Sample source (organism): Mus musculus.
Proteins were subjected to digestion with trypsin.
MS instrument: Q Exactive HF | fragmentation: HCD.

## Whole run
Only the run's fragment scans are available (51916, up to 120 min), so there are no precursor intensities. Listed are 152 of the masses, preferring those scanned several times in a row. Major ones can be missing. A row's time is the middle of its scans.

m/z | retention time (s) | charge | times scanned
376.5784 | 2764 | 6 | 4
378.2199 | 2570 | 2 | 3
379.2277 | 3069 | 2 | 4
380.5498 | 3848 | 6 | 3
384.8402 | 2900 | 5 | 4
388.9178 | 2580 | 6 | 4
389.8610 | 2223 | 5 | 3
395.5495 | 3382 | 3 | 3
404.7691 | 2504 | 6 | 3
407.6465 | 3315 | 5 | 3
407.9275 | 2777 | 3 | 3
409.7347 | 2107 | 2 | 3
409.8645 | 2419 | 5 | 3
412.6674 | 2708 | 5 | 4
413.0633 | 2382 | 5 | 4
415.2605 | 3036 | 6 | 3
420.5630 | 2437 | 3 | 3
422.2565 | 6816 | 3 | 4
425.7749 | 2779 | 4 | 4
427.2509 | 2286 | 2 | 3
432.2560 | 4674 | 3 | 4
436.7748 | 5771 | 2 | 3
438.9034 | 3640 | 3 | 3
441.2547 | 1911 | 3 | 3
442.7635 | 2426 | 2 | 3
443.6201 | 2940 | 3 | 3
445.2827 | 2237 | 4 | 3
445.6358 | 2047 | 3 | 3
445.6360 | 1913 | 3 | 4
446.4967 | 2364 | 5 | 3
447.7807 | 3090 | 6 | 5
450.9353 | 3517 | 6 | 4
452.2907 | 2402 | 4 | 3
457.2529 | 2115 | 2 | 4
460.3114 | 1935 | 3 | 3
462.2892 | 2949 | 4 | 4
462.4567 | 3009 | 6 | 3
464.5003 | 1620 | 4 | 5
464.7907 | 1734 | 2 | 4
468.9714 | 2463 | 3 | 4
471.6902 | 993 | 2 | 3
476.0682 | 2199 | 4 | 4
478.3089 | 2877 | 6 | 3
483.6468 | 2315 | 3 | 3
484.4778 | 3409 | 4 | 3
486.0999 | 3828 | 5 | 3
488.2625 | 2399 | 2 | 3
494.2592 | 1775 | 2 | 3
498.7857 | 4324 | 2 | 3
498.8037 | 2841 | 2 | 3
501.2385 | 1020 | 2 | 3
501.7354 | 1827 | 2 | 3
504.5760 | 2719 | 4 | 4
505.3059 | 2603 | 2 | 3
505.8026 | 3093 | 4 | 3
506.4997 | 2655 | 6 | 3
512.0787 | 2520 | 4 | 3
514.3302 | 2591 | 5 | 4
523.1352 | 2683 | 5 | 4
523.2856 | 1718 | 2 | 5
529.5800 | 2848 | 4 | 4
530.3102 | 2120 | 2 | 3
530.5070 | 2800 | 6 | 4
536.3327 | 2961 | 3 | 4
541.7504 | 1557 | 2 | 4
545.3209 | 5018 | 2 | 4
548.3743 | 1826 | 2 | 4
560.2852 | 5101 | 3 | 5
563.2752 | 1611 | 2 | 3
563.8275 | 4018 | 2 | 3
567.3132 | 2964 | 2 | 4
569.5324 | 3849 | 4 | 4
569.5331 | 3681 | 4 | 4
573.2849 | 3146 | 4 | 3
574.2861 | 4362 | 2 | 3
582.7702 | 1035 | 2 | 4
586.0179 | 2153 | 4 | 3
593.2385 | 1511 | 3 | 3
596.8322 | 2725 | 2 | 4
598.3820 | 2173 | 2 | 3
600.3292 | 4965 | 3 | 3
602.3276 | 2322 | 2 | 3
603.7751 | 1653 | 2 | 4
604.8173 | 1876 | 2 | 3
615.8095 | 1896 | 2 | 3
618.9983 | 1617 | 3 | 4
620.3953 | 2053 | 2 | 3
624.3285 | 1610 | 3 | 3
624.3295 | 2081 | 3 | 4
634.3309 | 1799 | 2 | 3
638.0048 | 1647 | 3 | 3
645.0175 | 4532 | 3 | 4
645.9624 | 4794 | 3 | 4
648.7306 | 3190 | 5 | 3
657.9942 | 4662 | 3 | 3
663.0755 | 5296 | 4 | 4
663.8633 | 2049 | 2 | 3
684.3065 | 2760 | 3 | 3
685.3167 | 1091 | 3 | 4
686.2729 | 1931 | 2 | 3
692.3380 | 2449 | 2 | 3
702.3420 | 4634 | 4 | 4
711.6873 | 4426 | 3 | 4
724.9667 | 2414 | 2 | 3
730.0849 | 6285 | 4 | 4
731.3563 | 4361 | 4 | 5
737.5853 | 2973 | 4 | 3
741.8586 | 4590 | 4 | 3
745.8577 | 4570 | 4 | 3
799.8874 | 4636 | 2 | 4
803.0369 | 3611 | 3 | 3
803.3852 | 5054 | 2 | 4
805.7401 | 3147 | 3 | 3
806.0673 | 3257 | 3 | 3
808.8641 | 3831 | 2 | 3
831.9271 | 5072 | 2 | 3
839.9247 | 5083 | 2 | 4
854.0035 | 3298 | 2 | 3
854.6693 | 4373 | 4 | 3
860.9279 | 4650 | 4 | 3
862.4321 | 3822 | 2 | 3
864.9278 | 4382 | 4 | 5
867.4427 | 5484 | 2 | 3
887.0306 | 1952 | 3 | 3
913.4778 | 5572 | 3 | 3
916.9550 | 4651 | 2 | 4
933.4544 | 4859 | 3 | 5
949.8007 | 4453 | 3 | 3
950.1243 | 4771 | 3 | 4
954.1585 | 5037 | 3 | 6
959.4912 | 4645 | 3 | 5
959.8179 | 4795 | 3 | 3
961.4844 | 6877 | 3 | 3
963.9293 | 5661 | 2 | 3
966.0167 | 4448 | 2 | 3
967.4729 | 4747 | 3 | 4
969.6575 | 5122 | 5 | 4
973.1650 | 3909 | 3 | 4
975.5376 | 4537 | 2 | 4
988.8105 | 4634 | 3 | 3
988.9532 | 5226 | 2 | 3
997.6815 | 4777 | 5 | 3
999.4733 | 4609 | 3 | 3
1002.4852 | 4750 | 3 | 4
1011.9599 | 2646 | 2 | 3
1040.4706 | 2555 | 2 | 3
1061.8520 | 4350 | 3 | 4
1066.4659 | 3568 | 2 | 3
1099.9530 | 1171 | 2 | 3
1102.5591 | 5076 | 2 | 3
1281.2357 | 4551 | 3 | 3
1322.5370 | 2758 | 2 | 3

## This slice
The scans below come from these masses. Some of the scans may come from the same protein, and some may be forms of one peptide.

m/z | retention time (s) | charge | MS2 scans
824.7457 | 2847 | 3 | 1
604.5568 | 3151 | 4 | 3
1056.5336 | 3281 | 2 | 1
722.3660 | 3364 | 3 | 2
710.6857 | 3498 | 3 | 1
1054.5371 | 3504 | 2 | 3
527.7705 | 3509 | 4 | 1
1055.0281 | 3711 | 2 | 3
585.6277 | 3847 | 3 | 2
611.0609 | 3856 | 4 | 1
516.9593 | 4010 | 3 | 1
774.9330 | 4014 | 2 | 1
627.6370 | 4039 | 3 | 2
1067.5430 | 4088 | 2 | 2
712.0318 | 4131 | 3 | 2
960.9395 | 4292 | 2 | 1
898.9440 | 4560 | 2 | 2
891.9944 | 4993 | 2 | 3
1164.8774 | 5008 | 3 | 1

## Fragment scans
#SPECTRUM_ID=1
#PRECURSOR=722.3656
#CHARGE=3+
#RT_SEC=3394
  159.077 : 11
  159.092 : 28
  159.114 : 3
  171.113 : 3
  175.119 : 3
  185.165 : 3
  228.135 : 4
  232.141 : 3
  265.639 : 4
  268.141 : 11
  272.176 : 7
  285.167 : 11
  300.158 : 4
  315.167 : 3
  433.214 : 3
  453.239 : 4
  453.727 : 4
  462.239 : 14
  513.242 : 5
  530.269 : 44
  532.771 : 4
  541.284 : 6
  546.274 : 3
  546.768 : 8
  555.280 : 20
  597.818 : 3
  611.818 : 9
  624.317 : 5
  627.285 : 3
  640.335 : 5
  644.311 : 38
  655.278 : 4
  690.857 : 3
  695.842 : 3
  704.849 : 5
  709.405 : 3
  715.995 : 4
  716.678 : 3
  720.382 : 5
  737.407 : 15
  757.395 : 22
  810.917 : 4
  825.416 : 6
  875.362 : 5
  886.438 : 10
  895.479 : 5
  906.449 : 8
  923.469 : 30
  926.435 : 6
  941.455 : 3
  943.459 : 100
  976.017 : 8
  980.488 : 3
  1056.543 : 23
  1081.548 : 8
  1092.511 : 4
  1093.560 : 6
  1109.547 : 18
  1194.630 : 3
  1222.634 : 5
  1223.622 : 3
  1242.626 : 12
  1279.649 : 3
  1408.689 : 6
Fragment annotation: 159.092 (W immonium); 171.113 (int GL); 175.119 (y1); 228.135 (int IN); 232.141 (y2); 265.639 (y5++); 268.141 (b2-NH3); 285.167 (b2); 300.158 (int LE(cam)); 433.214 (y4); 453.727 (b8-NH3++); 462.239 (b8++); 513.242 (y5-NH3); 530.269 (y5); 546.274 (b9-H2O++); 546.768 (b9-NH3++); 555.280 (b9++); 611.818 (b10++); 624.317 (b6); 627.285 (y6-NH3); 640.335 (b11++); 644.311 (y6); 695.842 (b12-H2O++); 704.849 (b12++); 720.382 (b7-NH3); 737.407 (b7); 757.395 (y7); 886.438 (y8); 895.479 (a8); 906.449 (b8-NH3); 923.469 (b8); 926.435 (y9-NH3); 943.459 (y9); 1056.543 (y10); 1081.548 (a9); 1109.547 (b9); 1222.634 (b10); 1242.626 (y11); 1279.649 (b11); 1408.689 (b12)
Candidate: QRPGQGLE(cam)WIGEINPSNGR
Confidence in the match: 0.90
Source protein: IgG1 heavy chain VDJ region (Ighv1-62, X5J5R3)

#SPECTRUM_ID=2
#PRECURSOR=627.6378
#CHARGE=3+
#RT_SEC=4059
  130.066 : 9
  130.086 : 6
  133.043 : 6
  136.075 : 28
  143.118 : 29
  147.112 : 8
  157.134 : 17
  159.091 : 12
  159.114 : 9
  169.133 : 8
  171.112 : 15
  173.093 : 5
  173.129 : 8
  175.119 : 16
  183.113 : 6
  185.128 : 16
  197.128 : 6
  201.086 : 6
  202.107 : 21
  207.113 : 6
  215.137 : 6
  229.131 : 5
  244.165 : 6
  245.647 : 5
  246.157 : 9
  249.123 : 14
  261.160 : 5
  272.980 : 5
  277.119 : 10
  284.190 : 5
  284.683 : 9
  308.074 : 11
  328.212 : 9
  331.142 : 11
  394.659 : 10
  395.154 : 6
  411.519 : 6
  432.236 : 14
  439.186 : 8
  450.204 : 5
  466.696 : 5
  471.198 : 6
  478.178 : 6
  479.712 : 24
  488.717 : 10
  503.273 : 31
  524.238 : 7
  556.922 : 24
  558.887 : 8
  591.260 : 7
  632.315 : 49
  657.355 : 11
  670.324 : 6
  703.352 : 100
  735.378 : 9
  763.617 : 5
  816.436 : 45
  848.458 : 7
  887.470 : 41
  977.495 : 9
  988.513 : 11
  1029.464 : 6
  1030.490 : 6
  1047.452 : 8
Fragment annotation: 133.043 (C(cam) immonium); 143.118 (a2); 157.134 (int AI-CO); 159.091 (W immonium); 171.112 (b2); 173.093 (int TA); 175.119 (y1); 185.128 (int AI); 201.086 (int AE); 229.131 (y2-NH3); 246.157 (y2); 308.074 (int C(cam)M(ox)); 331.142 (b3); 432.236 (y3); 478.178 (b4); 503.273 (y4); 591.260 (b5); 632.315 (y5); 703.352 (y6); 816.436 (y7); 887.470 (y8); 988.513 (y9); 1047.452 (b10-H2O)
Candidate: AVC(cam)M(ox)LSNTTAIAEAWAR
Confidence in the match: 0.99
Source protein: Tubulin alpha-1A chain (Tuba1a, P68369) (or a close relative)

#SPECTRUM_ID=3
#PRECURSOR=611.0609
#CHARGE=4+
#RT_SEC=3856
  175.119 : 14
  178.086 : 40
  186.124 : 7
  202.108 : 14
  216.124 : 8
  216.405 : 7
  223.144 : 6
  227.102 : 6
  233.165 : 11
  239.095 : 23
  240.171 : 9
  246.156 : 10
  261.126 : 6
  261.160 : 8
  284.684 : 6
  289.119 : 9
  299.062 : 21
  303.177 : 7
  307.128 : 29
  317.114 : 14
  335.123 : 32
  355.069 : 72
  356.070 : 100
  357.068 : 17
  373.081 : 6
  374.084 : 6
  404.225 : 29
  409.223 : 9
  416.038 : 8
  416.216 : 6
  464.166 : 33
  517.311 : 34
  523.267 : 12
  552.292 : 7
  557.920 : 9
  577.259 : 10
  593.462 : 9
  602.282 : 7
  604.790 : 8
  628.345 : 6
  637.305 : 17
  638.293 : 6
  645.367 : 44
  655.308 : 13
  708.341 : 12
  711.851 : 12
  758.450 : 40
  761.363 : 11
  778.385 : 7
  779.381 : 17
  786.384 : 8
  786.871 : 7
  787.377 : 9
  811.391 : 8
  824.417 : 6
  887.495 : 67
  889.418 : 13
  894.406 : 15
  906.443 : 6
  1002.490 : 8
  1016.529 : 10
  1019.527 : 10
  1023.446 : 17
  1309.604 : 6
Fragment annotation: 175.119 (y1); 240.171 (a2); 246.156 (y2); 409.223 (y3); 416.216 (int TGKE); 523.267 (y4); 552.292 (b4); 604.790 (y11++); 637.305 (y5); 655.308 (y12++); 708.341 (y6); 711.851 (y13++); 761.363 (b6-NH3); 778.385 (b6); 779.381 (y7); 889.418 (b7-NH3); 894.406 (y8); 906.443 (b7); 1002.490 (b8-NH3); 1019.527 (b8); 1023.446 (y9); 1309.604 (y12)
Candidate: (+26)-QLFHPEQLITGKEDAANNYAR
Confidence in the match: 0.75
Source protein: Tubulin alpha-1A chain (Tuba1a, P68369) (or a close relative), if the peptide is right

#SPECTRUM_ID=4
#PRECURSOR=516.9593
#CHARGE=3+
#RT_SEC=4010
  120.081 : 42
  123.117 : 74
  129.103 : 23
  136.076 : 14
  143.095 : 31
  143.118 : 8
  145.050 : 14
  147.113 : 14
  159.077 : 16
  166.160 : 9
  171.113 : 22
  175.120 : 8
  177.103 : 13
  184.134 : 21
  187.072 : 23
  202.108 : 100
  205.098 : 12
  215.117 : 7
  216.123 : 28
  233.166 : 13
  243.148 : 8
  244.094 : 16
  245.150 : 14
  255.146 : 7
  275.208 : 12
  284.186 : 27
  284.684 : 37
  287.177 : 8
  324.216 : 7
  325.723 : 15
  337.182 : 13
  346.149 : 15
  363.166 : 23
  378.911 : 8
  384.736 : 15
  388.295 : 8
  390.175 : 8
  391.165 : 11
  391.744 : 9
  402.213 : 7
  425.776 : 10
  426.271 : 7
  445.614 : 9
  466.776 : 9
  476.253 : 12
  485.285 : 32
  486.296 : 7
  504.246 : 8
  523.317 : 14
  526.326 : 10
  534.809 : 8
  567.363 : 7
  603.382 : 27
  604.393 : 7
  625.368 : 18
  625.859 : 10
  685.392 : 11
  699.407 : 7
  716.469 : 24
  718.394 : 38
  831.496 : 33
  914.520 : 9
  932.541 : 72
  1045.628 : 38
Fragment annotation: 120.081 (F immonium); 129.103 (y1-H2O); 143.118 (a2); 147.113 (y1); 171.113 (b2); 244.094 (int GEG); 275.208 (y2); 388.295 (y3); 391.165 (int GEGF); 466.776 (y8++); 476.253 (a5); 504.246 (b5); 523.317 (y9++); 603.382 (y5); 625.368 (y11++); 716.469 (y6); 718.394 (y13++); 831.496 (y7); 932.541 (y8); 1045.628 (y9)
Candidate: IGEGFLTDLSQLKK
Confidence in the match: 0.99
Source protein: Glycogen phosphorylase, brain form (Pygb, Q8CI94)

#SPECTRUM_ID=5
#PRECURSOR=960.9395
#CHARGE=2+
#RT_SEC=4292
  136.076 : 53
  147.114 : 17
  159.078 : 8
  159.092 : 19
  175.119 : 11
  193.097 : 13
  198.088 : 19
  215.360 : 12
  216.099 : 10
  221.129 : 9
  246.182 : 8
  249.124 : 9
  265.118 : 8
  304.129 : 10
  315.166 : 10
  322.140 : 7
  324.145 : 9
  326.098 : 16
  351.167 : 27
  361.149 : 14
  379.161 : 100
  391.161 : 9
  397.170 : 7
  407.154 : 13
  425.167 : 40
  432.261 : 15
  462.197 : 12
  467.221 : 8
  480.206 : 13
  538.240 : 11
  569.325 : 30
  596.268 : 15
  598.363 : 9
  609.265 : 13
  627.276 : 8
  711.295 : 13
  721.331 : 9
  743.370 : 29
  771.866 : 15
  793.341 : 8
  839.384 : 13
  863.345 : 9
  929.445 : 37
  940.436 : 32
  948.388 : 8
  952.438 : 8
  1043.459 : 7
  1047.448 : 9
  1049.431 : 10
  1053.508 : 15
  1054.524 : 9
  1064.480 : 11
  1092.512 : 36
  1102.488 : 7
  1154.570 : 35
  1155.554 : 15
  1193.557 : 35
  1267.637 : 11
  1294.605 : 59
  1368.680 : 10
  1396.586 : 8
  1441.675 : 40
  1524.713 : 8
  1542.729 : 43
Fragment annotation: 136.076 (Y immonium); 147.114 (y1); 159.078 (b2); 159.092 (W immonium); 198.088 (b3-H2O); 216.099 (b3); 221.129 (int TF-CO); 246.182 (y2); 249.124 (int TF); 265.118 (int YT); 304.129 (int GYT-H2O); 322.140 (int GYT); 324.145 (int HW); 351.167 (a4); 361.149 (b4-H2O); 379.161 (b4); 432.261 (y3); 462.197 (b5-H2O); 480.206 (b5); 569.325 (y4); 609.265 (b6-H2O); 627.276 (b6); 721.331 (y10++); 771.866 (y11++); 952.438 (precursor-NH3++); 1193.557 (y8); 1294.605 (y9); 1441.675 (y10); 1524.713 (y11-H2O); 1542.729 (y11)
Candidate: ASGYTFTSYWM(cam)HWVK
Confidence in the match: 0.75
Source protein: IgG1 heavy chain VDJ region (Ighv1-62, X5J5R3) (or a close relative), if the peptide is right

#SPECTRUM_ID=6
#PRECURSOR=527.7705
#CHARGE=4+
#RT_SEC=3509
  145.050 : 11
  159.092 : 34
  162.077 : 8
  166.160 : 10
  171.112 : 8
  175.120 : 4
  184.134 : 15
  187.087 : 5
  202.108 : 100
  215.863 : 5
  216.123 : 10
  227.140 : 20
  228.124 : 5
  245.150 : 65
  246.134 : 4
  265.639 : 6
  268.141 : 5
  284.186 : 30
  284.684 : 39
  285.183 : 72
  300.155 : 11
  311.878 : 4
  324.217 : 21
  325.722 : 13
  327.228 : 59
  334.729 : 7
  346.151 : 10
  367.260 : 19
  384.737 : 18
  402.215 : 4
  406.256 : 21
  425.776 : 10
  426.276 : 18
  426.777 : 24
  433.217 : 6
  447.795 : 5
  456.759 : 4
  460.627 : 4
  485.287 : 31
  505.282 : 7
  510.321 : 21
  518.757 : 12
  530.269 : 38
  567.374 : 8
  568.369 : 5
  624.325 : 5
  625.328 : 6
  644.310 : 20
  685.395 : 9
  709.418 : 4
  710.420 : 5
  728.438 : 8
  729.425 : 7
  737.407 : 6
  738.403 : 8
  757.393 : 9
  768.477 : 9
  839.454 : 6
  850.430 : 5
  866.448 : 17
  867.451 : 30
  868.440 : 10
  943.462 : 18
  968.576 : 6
Against scan 1, this peptide measures about 57.02 Da lighter. Recurring here: scan 1's b7, y1, y4, y5, y5++, y6, y7 and y9. Moved by the same mass: scan 1's b8 to 866.448.
Fragment annotation: 159.092 (W immonium); 175.120 (y1); 265.639 (y5++); 268.141 (b2-NH3); 433.217 (y4); 530.269 (y5); 624.325 (b6); 644.310 (y6); 737.407 (b7); 757.393 (y7); 866.448 (b8); 868.440 (y8-H2O); 943.462 (y9)
Candidate: QRPGQGLEWIGEINPSNGR
Confidence in the match: 0.99
Source protein: IgG1 heavy chain VDJ region (Ighv1-62, X5J5R3)

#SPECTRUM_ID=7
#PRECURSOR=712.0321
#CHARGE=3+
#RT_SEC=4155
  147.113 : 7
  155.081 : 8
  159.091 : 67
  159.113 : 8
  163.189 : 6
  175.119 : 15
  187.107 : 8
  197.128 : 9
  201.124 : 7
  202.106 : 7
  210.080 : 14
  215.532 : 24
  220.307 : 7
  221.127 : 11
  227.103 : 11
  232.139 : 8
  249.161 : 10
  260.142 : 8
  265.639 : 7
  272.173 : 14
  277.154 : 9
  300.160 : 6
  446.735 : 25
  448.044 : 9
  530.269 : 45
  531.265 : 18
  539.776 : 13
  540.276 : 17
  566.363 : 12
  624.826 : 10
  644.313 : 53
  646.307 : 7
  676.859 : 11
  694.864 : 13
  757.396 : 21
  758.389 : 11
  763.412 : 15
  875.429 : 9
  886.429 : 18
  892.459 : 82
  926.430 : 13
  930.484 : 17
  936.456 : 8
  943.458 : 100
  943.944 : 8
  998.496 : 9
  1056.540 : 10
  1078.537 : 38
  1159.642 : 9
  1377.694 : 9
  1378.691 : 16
Relative to scan 6, this peptide measures about 26.02 Da heavier. Recurring here: that scan's y1, y5, y5++, y6, y7 and y9. Moved by the same mass: scan 6's b7 to 763.412, b8 to 892.459.
Fragment annotation: 155.081 (b1); 159.091 (W immonium); 175.119 (y1); 232.139 (y2); 265.639 (y5++); 446.735 (b8++); 530.269 (y5); 531.265 (b9-NH3++); 539.776 (b9++); 540.276 (b9++ iso1); 624.826 (b11++); 644.313 (y6); 757.396 (y7); 763.412 (b7); 875.429 (b8-NH3); 886.429 (y8); 892.459 (b8); 926.430 (y9-NH3); 943.458 (y9); 1056.540 (y10); 1078.537 (b9); 1377.694 (b12)
Candidate: (+26)-QRPGQGLEWIGEINPSNGR
Confidence in the match: 0.80
Source protein: IgG1 heavy chain VDJ region (Ighv1-62, X5J5R3), if the peptide is right

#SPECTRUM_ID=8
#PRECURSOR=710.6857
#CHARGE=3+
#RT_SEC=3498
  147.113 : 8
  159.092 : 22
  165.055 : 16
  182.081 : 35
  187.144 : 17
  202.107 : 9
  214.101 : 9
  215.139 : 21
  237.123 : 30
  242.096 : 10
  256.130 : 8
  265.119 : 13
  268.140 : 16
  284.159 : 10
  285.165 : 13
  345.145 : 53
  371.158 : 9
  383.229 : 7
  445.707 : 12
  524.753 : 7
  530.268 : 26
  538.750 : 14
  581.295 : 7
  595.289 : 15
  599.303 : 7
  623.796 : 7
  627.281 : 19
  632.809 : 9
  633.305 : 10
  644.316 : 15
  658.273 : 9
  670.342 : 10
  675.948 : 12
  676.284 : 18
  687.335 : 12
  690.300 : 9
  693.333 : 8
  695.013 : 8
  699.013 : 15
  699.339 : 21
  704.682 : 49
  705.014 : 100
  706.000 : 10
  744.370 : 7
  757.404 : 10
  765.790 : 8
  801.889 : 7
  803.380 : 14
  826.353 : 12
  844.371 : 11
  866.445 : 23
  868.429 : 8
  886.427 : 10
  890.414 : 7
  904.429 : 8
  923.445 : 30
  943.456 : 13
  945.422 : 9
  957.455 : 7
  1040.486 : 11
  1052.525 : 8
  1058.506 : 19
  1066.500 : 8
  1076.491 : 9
Fragment annotation: none made
Candidate: not identified

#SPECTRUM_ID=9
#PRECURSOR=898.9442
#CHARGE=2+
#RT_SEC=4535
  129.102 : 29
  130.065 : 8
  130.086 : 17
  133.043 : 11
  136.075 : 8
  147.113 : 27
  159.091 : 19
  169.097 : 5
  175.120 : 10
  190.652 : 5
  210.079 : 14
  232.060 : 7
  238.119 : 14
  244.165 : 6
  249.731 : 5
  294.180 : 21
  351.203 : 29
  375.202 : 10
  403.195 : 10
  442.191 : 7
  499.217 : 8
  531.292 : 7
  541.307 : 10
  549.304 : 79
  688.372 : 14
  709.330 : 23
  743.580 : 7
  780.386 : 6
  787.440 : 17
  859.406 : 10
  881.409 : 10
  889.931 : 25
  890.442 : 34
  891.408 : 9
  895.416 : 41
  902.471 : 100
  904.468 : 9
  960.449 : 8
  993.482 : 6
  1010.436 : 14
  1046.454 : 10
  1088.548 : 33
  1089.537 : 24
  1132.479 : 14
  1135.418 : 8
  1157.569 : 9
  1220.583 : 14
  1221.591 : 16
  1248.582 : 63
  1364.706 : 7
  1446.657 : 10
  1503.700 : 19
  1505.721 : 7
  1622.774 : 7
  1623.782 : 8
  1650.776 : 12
Fragment annotation: 129.102 (y1-H2O); 130.086 (y1-NH3); 133.043 (C(cam) immonium); 147.113 (y1); 159.091 (W immonium); 294.180 (y2); 351.203 (y3); 375.202 (int QFV); 403.195 (int PTGF); 531.292 (y5-H2O); 541.307 (b4); 549.304 (y5); 688.372 (b5); 709.330 (y6); 787.440 (b6); 889.931 (precursor-H2O++); 895.416 (y7); 902.471 (b7); 1010.436 (y8); 1088.548 (b8); 1220.583 (a9); 1221.591 (a9 iso1); 1248.582 (b9); 1503.700 (b12); 1622.774 (a13); 1623.782 (a13 iso1); 1650.776 (b13)
Candidate: (ac)-RTIQFVDWC(cam)PTGFK
Confidence in the match: 0.65
Source protein: Tubulin alpha-1A chain (Tuba1a, P68369) (or a close relative), if the peptide is right

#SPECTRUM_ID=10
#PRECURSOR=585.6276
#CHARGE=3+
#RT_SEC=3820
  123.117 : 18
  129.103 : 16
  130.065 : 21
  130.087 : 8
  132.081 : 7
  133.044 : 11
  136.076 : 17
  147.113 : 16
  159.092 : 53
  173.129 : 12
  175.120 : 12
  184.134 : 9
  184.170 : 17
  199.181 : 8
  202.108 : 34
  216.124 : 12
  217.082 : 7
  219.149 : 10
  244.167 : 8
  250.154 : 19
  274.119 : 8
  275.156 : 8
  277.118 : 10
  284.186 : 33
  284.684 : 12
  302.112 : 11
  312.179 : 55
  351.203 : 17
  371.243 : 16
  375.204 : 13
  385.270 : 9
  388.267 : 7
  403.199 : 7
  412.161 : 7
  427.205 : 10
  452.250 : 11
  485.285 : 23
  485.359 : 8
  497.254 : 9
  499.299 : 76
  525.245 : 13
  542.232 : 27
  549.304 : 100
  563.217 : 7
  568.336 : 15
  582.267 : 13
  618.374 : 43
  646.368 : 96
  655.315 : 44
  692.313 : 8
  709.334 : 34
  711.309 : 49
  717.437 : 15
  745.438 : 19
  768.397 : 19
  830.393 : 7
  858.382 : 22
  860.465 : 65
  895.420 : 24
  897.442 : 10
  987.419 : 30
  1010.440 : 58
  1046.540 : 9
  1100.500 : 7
Fragment annotation: 129.103 (y1-H2O); 130.087 (y1-NH3); 133.044 (C(cam) immonium); 147.113 (y1); 159.092 (W immonium); 250.154 (b4++); 274.119 (int DW-CO); 275.156 (y5++); 302.112 (int DW); 351.203 (y3); 371.243 (b3); 375.204 (int QFV); 403.199 (int PTGF); 452.250 (y4); 499.299 (b4); 549.304 (y5); 618.374 (a5); 646.368 (b5); 692.313 (y6-NH3); 709.334 (y6); 717.437 (a6); 745.438 (b6); 860.465 (b7); 895.420 (y7); 1010.440 (y8); 1046.540 (b8)
Candidate: RTIQFVDWC(cam)PTGFK
Confidence in the match: 0.99
Source protein: Tubulin alpha-1A chain (Tuba1a, P68369) (or a close relative)

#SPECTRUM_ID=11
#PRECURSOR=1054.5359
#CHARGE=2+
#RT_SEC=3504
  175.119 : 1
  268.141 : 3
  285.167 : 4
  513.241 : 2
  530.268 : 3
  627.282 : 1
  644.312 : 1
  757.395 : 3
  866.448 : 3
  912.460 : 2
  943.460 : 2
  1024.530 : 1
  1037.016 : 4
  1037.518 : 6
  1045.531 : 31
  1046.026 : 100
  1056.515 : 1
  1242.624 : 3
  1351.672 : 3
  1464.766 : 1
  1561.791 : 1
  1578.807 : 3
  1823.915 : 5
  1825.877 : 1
Same neutral mass as scan 6, at another charge and at about the same time. The peaks in common include that scan's b8, y1, y5, y6, y7 and y9.
Fragment annotation: 175.119 (y1); 268.141 (b2-NH3); 285.167 (b2); 513.241 (y5-NH3); 530.268 (y5); 627.282 (y6-NH3); 644.312 (y6); 757.395 (y7); 866.448 (b8); 912.460 (y17++); 943.460 (y9); 1045.531 (precursor-H2O++); 1046.026 (precursor-NH3++); 1242.624 (y11); 1351.672 (b12); 1464.766 (b13); 1561.791 (b14-NH3); 1578.807 (b14); 1823.915 (y17)
Candidate: QRPGQGLEWIGEINPSNGR
Confidence in the match: 0.90
Source protein: IgG1 heavy chain VDJ region (Ighv1-62, X5J5R3)

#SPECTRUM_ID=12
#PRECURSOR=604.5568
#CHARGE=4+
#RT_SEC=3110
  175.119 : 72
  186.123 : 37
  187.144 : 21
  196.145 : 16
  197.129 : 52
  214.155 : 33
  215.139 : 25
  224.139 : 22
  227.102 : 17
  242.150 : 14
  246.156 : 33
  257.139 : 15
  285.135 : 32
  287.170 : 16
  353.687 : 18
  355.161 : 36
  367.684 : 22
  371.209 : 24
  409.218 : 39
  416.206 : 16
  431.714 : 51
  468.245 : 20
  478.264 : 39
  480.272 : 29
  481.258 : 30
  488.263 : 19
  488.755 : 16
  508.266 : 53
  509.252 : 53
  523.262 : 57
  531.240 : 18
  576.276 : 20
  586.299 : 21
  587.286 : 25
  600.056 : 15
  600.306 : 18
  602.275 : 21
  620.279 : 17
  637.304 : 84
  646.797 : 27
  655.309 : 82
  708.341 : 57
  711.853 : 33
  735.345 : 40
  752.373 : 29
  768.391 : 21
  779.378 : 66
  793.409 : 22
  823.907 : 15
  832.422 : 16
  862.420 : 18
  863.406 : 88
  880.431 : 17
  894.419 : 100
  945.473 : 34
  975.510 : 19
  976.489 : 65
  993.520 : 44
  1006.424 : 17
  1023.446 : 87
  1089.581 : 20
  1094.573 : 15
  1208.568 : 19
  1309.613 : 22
Fragment annotation: 175.119 (y1); 186.123 (int GK); 187.144 (int IT-CO); 197.129 (int IT-H2O); 214.155 (a2); 215.139 (int IT); 224.139 (b2-H2O); 227.102 (int PE); 242.150 (b2); 246.156 (y2); 257.139 (int FH-CO); 285.135 (int FH); 287.170 (int TGK); 355.161 (int PEQ); 367.684 (b6-H2O++); 371.209 (b3-H2O); 409.218 (y3); 431.714 (b7-H2O++); 468.245 (int PEQL); 488.263 (b8-H2O++); 508.266 (b4-H2O); 509.252 (b4-NH3); 523.262 (y4); 576.276 (y10++); 600.056 (precursor-H2O++++); 600.306 (precursor-NH3++++); 620.279 (y5-NH3); 637.304 (y5); 646.797 (y12-NH3++); 655.309 (y12++); 708.341 (y6); 711.853 (y13++); 735.345 (b6-NH3); 752.373 (b6); 768.391 (y14++); 779.378 (y7); 823.907 (y15-NH3++); 832.422 (y15++); 862.420 (b7-H2O); 863.406 (b7-NH3); 880.431 (b7); 945.473 (y17++); 975.510 (b8-H2O); 976.489 (b8-NH3); 993.520 (b8); 1006.424 (y9-NH3); 1023.446 (y9); 1089.581 (b9-NH3); 1208.568 (y11); 1309.613 (y12)
Candidate: QLFHPEQLITGKEDAANNYAR
Confidence in the match: 0.99
Source protein: Tubulin alpha-1A chain (Tuba1a, P68369) (or a close relative)

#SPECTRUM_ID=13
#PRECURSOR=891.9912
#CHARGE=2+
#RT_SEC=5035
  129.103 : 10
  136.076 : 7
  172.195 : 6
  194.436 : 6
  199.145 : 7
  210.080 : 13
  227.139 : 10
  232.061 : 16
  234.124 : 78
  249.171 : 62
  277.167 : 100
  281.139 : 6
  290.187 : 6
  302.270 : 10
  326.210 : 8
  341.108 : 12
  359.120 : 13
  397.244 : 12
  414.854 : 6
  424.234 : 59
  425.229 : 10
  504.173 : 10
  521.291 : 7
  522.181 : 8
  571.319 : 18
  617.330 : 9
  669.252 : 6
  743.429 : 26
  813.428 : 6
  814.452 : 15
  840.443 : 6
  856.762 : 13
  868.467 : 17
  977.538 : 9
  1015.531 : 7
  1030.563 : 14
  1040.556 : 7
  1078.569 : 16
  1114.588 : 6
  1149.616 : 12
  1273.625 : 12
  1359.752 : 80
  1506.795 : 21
Fragment annotation: 129.103 (y1-H2O); 136.076 (Y immonium); 249.171 (a2); 277.167 (b2); 397.244 (int PVIS); 424.234 (b3); 521.291 (b4); 617.330 (int PLATYA); 743.429 (y7); 813.428 (y15-H2O++); 814.452 (y8); 977.538 (y9); 1040.556 (b9); 1078.569 (y10); 1149.616 (y11); 1359.752 (y13); 1506.795 (y14)
Candidate: (+26)-IHFPLATYAPVISAEK
Confidence in the match: 0.85
Source protein: Tubulin alpha-1A chain (Tuba1a, P68369) (or a close relative)

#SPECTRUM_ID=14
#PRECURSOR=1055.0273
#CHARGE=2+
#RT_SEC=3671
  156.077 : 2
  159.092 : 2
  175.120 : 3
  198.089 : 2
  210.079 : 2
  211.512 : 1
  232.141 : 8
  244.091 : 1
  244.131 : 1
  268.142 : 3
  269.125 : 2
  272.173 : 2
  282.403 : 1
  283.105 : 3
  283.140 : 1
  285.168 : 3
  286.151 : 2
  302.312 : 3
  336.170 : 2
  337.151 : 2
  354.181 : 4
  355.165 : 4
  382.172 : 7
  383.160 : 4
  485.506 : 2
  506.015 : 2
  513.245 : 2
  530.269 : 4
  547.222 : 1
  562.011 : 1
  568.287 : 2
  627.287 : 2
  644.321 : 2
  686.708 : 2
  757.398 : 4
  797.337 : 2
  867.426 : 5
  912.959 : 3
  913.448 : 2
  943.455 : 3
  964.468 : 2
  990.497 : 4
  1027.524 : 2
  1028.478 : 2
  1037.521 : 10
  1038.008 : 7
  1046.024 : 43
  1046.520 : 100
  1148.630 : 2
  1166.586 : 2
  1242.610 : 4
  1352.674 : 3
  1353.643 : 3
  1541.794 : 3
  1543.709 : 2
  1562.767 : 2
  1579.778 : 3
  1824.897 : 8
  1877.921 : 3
Relative to scan 11, this peptide measures about 0.98 Da heavier. The peaks in common include that scan's b2, y1, y5, y6, y7, y9 and y11. Moved by the same mass, divided by the ion's charge: scan 11's b8 to 867.426, b12 to 1352.674, b14 to 1579.778, y17 to 1824.897, y17++ to 912.959.
Fragment annotation: 159.092 (W immonium); 175.120 (y1); 232.141 (y2); 244.091 (int GQ(deam)G); 268.142 (b2-NH3); 285.168 (b2); 513.245 (y5-NH3); 530.269 (y5); 568.287 (b5); 627.287 (y6-NH3); 644.321 (y6); 757.398 (y7); 867.426 (b8); 912.959 (y17++); 943.455 (y9); 1046.024 (precursor-H2O++); 1046.520 (precursor-NH3++); 1166.586 (b10); 1242.610 (y11); 1352.674 (b12); 1353.643 (y12-H2O); 1541.794 (y14); 1562.767 (b14-NH3); 1579.778 (b14); 1824.897 (y17); 1877.921 (b17)
Candidate: QRPGQ(deam)GLEWIGEINPSNGR
Confidence in the match: 0.90
Source protein: IgG1 heavy chain VDJ region (Ighv1-62, X5J5R3)

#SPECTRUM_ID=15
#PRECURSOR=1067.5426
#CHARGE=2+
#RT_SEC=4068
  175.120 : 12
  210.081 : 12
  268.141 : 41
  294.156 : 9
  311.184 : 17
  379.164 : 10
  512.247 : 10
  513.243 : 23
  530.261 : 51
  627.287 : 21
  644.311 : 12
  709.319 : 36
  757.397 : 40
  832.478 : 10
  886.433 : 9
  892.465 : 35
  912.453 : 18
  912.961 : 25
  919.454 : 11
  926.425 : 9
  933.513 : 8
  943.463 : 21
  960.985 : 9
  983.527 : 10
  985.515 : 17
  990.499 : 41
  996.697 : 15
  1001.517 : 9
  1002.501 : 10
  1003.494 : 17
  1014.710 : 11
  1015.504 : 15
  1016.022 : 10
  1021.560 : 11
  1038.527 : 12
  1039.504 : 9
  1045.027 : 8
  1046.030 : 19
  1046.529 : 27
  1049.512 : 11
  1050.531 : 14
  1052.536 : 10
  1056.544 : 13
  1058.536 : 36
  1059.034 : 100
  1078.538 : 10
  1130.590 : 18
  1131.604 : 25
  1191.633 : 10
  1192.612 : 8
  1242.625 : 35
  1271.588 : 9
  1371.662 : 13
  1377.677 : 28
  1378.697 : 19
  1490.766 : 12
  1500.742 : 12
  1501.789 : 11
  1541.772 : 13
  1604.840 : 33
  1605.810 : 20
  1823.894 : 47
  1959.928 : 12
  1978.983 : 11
Relative to scan 11, this peptide measures about 26.01 Da heavier. The peaks in common include scan 11's y1, y5, y6, y7, y9, y11, y17 and y17++. Moved by the same mass: that scan's b2 to 311.184, b8 to 892.465, b12 to 1377.677, b13 to 1490.766, b14 to 1604.840.
Fragment annotation: 175.120 (y1); 294.156 (b2-NH3); 311.184 (b2); 513.243 (y5-NH3); 530.261 (y5); 627.287 (y6-NH3); 644.311 (y6); 757.397 (y7); 886.433 (y8); 892.465 (b8); 912.453 (y17++); 912.961 (y17++ iso1); 926.425 (y9-NH3); 943.463 (y9); 990.499 (y18++); 1038.527 (y10-H2O); 1039.504 (y10-NH3); 1056.544 (y10); 1058.536 (precursor-H2O++); 1059.034 (precursor-NH3++); 1078.538 (b9); 1191.633 (b10); 1242.625 (y11); 1371.662 (y12); 1377.677 (b12); 1490.766 (b13); 1541.772 (y14); 1604.840 (b14); 1823.894 (y17); 1959.928 (b18)
Candidate: (+26)-QRPGQGLEWIGEINPSNGR
Confidence in the match: 0.80
Source protein: IgG1 heavy chain VDJ region (Ighv1-62, X5J5R3), if the peptide is right

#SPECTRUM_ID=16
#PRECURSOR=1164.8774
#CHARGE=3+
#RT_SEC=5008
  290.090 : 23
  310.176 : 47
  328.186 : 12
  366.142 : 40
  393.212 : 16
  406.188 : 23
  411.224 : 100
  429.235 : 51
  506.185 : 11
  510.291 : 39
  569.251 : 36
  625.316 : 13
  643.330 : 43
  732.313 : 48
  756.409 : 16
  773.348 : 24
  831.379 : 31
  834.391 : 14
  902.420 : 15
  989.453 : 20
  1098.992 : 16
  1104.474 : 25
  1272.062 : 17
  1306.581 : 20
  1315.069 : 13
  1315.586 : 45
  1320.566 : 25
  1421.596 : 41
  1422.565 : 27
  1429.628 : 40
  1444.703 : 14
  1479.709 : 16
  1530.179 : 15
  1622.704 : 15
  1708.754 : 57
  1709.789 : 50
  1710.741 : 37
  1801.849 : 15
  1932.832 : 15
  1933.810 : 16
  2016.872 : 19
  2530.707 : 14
Fragment annotation: 406.188 (y3); 429.235 (int LTVD); 569.251 (y4); 732.313 (y5); 831.379 (y6); 902.420 (y7); 989.453 (y8); 1104.474 (y9); 1320.566 (y11); 1421.596 (y12)
Candidate: ATLTVDKSSSTAYM(ox)ELRSLTSEDSAVYYC(cam)AR as its M+1 isotope
Confidence in the match: 0.65
Other candidates: ATLTVDKSSSATYM(ox)ELRSLTSEDSAVYYC(cam)AR as its M+1 isotope (confidence 0.25)
The evidence is split between these peptides.

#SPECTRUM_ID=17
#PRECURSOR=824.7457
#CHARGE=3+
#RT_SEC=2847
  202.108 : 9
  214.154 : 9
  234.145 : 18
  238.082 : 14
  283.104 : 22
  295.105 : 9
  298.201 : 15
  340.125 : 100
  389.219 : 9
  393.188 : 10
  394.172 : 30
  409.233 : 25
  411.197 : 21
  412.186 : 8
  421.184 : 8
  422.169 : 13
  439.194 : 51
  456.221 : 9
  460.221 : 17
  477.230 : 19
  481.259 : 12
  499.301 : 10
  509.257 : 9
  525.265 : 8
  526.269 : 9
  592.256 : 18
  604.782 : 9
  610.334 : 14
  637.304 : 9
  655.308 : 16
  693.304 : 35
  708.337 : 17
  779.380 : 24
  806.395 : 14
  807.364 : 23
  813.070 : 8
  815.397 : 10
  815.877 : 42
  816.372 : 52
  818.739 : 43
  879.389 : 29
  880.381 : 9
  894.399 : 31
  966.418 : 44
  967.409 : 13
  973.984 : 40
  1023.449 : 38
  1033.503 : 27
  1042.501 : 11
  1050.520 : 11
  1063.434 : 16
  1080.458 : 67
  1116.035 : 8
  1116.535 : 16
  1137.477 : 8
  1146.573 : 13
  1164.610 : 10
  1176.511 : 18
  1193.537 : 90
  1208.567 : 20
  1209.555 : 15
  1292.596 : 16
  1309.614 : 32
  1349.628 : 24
Relative to scan 12, this peptide measures about 57.02 Da heavier. Recurring here: scan 12's y5, y6, y7, y9, y11, y12 and y12++. Moved by the same mass, divided by the ion's charge: scan 12's b8 to 1050.520, y10++ to 604.782 (y11++ here), y17++ to 973.984.
Fragment annotation: 214.154 (a2); 389.219 (b3); 421.184 (int HPE(cam)); 439.194 (y8-NH3++); 460.221 (b7-H2O++); 509.257 (b4-NH3); 525.265 (int PE(cam)QL); 526.269 (b4); 604.782 (y11++); 637.304 (y5); 655.308 (y12++); 708.337 (y6); 779.380 (y7); 818.739 (precursor-H2O+++); 894.399 (y8); 973.984 (y17++); 1023.449 (y9); 1033.503 (b8-NH3); 1042.501 (y18++); 1050.520 (b8); 1116.035 (y19++); 1116.535 (y19++ iso1); 1146.573 (b9-NH3); 1208.567 (y11); 1292.596 (y12-NH3); 1309.614 (y12)
Candidate: QLFHPE(cam)QLITGKEDAANNYAR
Confidence in the match: 0.70
Source protein: Tubulin alpha-1A chain (Tuba1a, P68369) (or a close relative), if the peptide is right

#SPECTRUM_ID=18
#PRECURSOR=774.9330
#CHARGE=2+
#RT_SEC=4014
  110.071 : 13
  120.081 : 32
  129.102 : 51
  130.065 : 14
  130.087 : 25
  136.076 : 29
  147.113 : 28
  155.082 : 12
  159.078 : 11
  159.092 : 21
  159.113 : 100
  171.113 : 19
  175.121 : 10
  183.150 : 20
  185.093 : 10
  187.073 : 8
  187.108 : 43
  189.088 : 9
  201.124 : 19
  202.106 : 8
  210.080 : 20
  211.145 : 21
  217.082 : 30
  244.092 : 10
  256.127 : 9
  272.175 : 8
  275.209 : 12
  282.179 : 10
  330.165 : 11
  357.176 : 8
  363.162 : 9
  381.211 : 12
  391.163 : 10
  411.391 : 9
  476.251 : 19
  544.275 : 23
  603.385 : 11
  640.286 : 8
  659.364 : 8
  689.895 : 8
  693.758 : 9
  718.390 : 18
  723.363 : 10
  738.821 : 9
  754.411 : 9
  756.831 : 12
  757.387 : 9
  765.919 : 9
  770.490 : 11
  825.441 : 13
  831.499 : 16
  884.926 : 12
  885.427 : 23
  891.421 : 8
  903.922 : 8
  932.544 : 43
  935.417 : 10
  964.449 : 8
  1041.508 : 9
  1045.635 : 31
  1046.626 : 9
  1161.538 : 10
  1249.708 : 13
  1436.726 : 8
Same neutral mass as scan 4, in a different charge state and at about the same time. Recurring here: scan 4's b2, y1, y2, y5, y7, y8 and y9.
Fragment annotation: 120.081 (F immonium); 129.102 (y1-H2O); 130.087 (y1-NH3); 147.113 (y1); 171.113 (b2); 244.092 (int GEG); 275.209 (y2); 330.165 (int LTD); 357.176 (b4); 391.163 (int GEGF); 603.385 (y5); 689.895 (y12++); 718.390 (b7); 765.919 (precursor-H2O++); 831.499 (y7); 932.544 (y8); 1045.635 (y9); 1249.708 (y11)
Candidate: IGEGFLTDLSQLKK
Confidence in the match: 0.99
Source protein: Glycogen phosphorylase, brain form (Pygb, Q8CI94)

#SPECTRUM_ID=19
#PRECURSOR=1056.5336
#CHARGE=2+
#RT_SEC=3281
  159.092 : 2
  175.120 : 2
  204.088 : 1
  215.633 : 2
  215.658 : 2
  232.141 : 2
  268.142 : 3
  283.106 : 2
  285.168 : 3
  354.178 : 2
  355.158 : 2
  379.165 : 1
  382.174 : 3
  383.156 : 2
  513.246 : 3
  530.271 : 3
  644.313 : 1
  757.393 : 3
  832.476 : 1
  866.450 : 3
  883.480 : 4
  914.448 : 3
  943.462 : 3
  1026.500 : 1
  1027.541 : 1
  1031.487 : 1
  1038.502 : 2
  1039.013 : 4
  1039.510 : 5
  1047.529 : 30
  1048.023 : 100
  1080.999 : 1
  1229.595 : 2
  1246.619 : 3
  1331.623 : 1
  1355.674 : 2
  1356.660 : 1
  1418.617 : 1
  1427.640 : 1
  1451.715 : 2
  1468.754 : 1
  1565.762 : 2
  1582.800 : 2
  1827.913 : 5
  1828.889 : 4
Fragment annotation: 159.092 (W immonium); 175.120 (y1); 232.141 (y2); 268.142 (b2-NH3); 285.168 (b2); 513.246 (y5-NH3); 530.271 (y5); 644.313 (y6); 757.393 (y7); 866.450 (b8); 914.448 (y17++); 943.462 (y9); 1047.529 (precursor-H2O++); 1048.023 (precursor-NH3++); 1229.595 (y11-NH3); 1246.619 (y11); 1355.674 (b12); 1468.754 (b13); 1565.762 (b14-NH3); 1582.800 (b14); 1827.913 (y17)
Candidate: QRPGQGLEW(kyn)IGEINPSNGR
Confidence in the match: 0.40
Source protein: IgG1 heavy chain VDJ region (Ighv1-62, X5J5R3), if the peptide is right

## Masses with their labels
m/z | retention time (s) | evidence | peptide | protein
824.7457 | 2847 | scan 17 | QLFHPE(cam)QLITGKEDAANNYAR (uncertain) | Tuba1a (or a close relative), if the peptide is right
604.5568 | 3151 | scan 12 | QLFHPEQLITGKEDAANNYAR | Tuba1a (or a close relative)
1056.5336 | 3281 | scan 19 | QRPGQGLEW(kyn)IGEINPSNGR (only a guess) | Ighv1-62, if the peptide is right
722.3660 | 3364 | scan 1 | QRPGQGLE(cam)WIGEINPSNGR | Ighv1-62
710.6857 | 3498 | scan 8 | unknown | -
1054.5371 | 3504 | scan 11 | QRPGQGLEWIGEINPSNGR | Ighv1-62
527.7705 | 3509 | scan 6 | QRPGQGLEWIGEINPSNGR | Ighv1-62
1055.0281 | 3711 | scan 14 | QRPGQ(deam)GLEWIGEINPSNGR | Ighv1-62
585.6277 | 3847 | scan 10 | RTIQFVDWC(cam)PTGFK | Tuba1a (or a close relative)
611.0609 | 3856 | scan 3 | (+26)-QLFHPEQLITGKEDAANNYAR (uncertain) | Tuba1a (or a close relative), if the peptide is right
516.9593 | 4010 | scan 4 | IGEGFLTDLSQLKK | Pygb
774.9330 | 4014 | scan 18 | IGEGFLTDLSQLKK | Pygb
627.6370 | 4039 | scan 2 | AVC(cam)M(ox)LSNTTAIAEAWAR | Tuba1a (or a close relative)
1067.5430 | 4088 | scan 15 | (+26)-QRPGQGLEWIGEINPSNGR (uncertain) | Ighv1-62, if the peptide is right
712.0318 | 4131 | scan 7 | (+26)-QRPGQGLEWIGEINPSNGR (uncertain) | Ighv1-62, if the peptide is right
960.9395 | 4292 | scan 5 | ASGYTFTSYWM(cam)HWVK (uncertain) | Ighv1-62 (or a close relative), if the peptide is right
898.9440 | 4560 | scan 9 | (ac)-RTIQFVDWC(cam)PTGFK (uncertain) | Tuba1a (or a close relative), if the peptide is right
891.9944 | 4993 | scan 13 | (+26)-IHFPLATYAPVISAEK | Tuba1a (or a close relative)
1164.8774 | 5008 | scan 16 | ATLTVDKSSSTAYM(ox)ELRSLTSEDSAVYYC(cam)AR as its M+1 isotope (uncertain) | -

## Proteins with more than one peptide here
- Scans 2, 10, 12 and 13: 4 peptides of Tubulin alpha-1A chain (Tuba1a, P68369). These scans cover residues 85-105, 265-280, 339-352 and 374-390 of its 451 residues. Each could also come from a close relative. Scans 3, 9 and 17 may belong here too.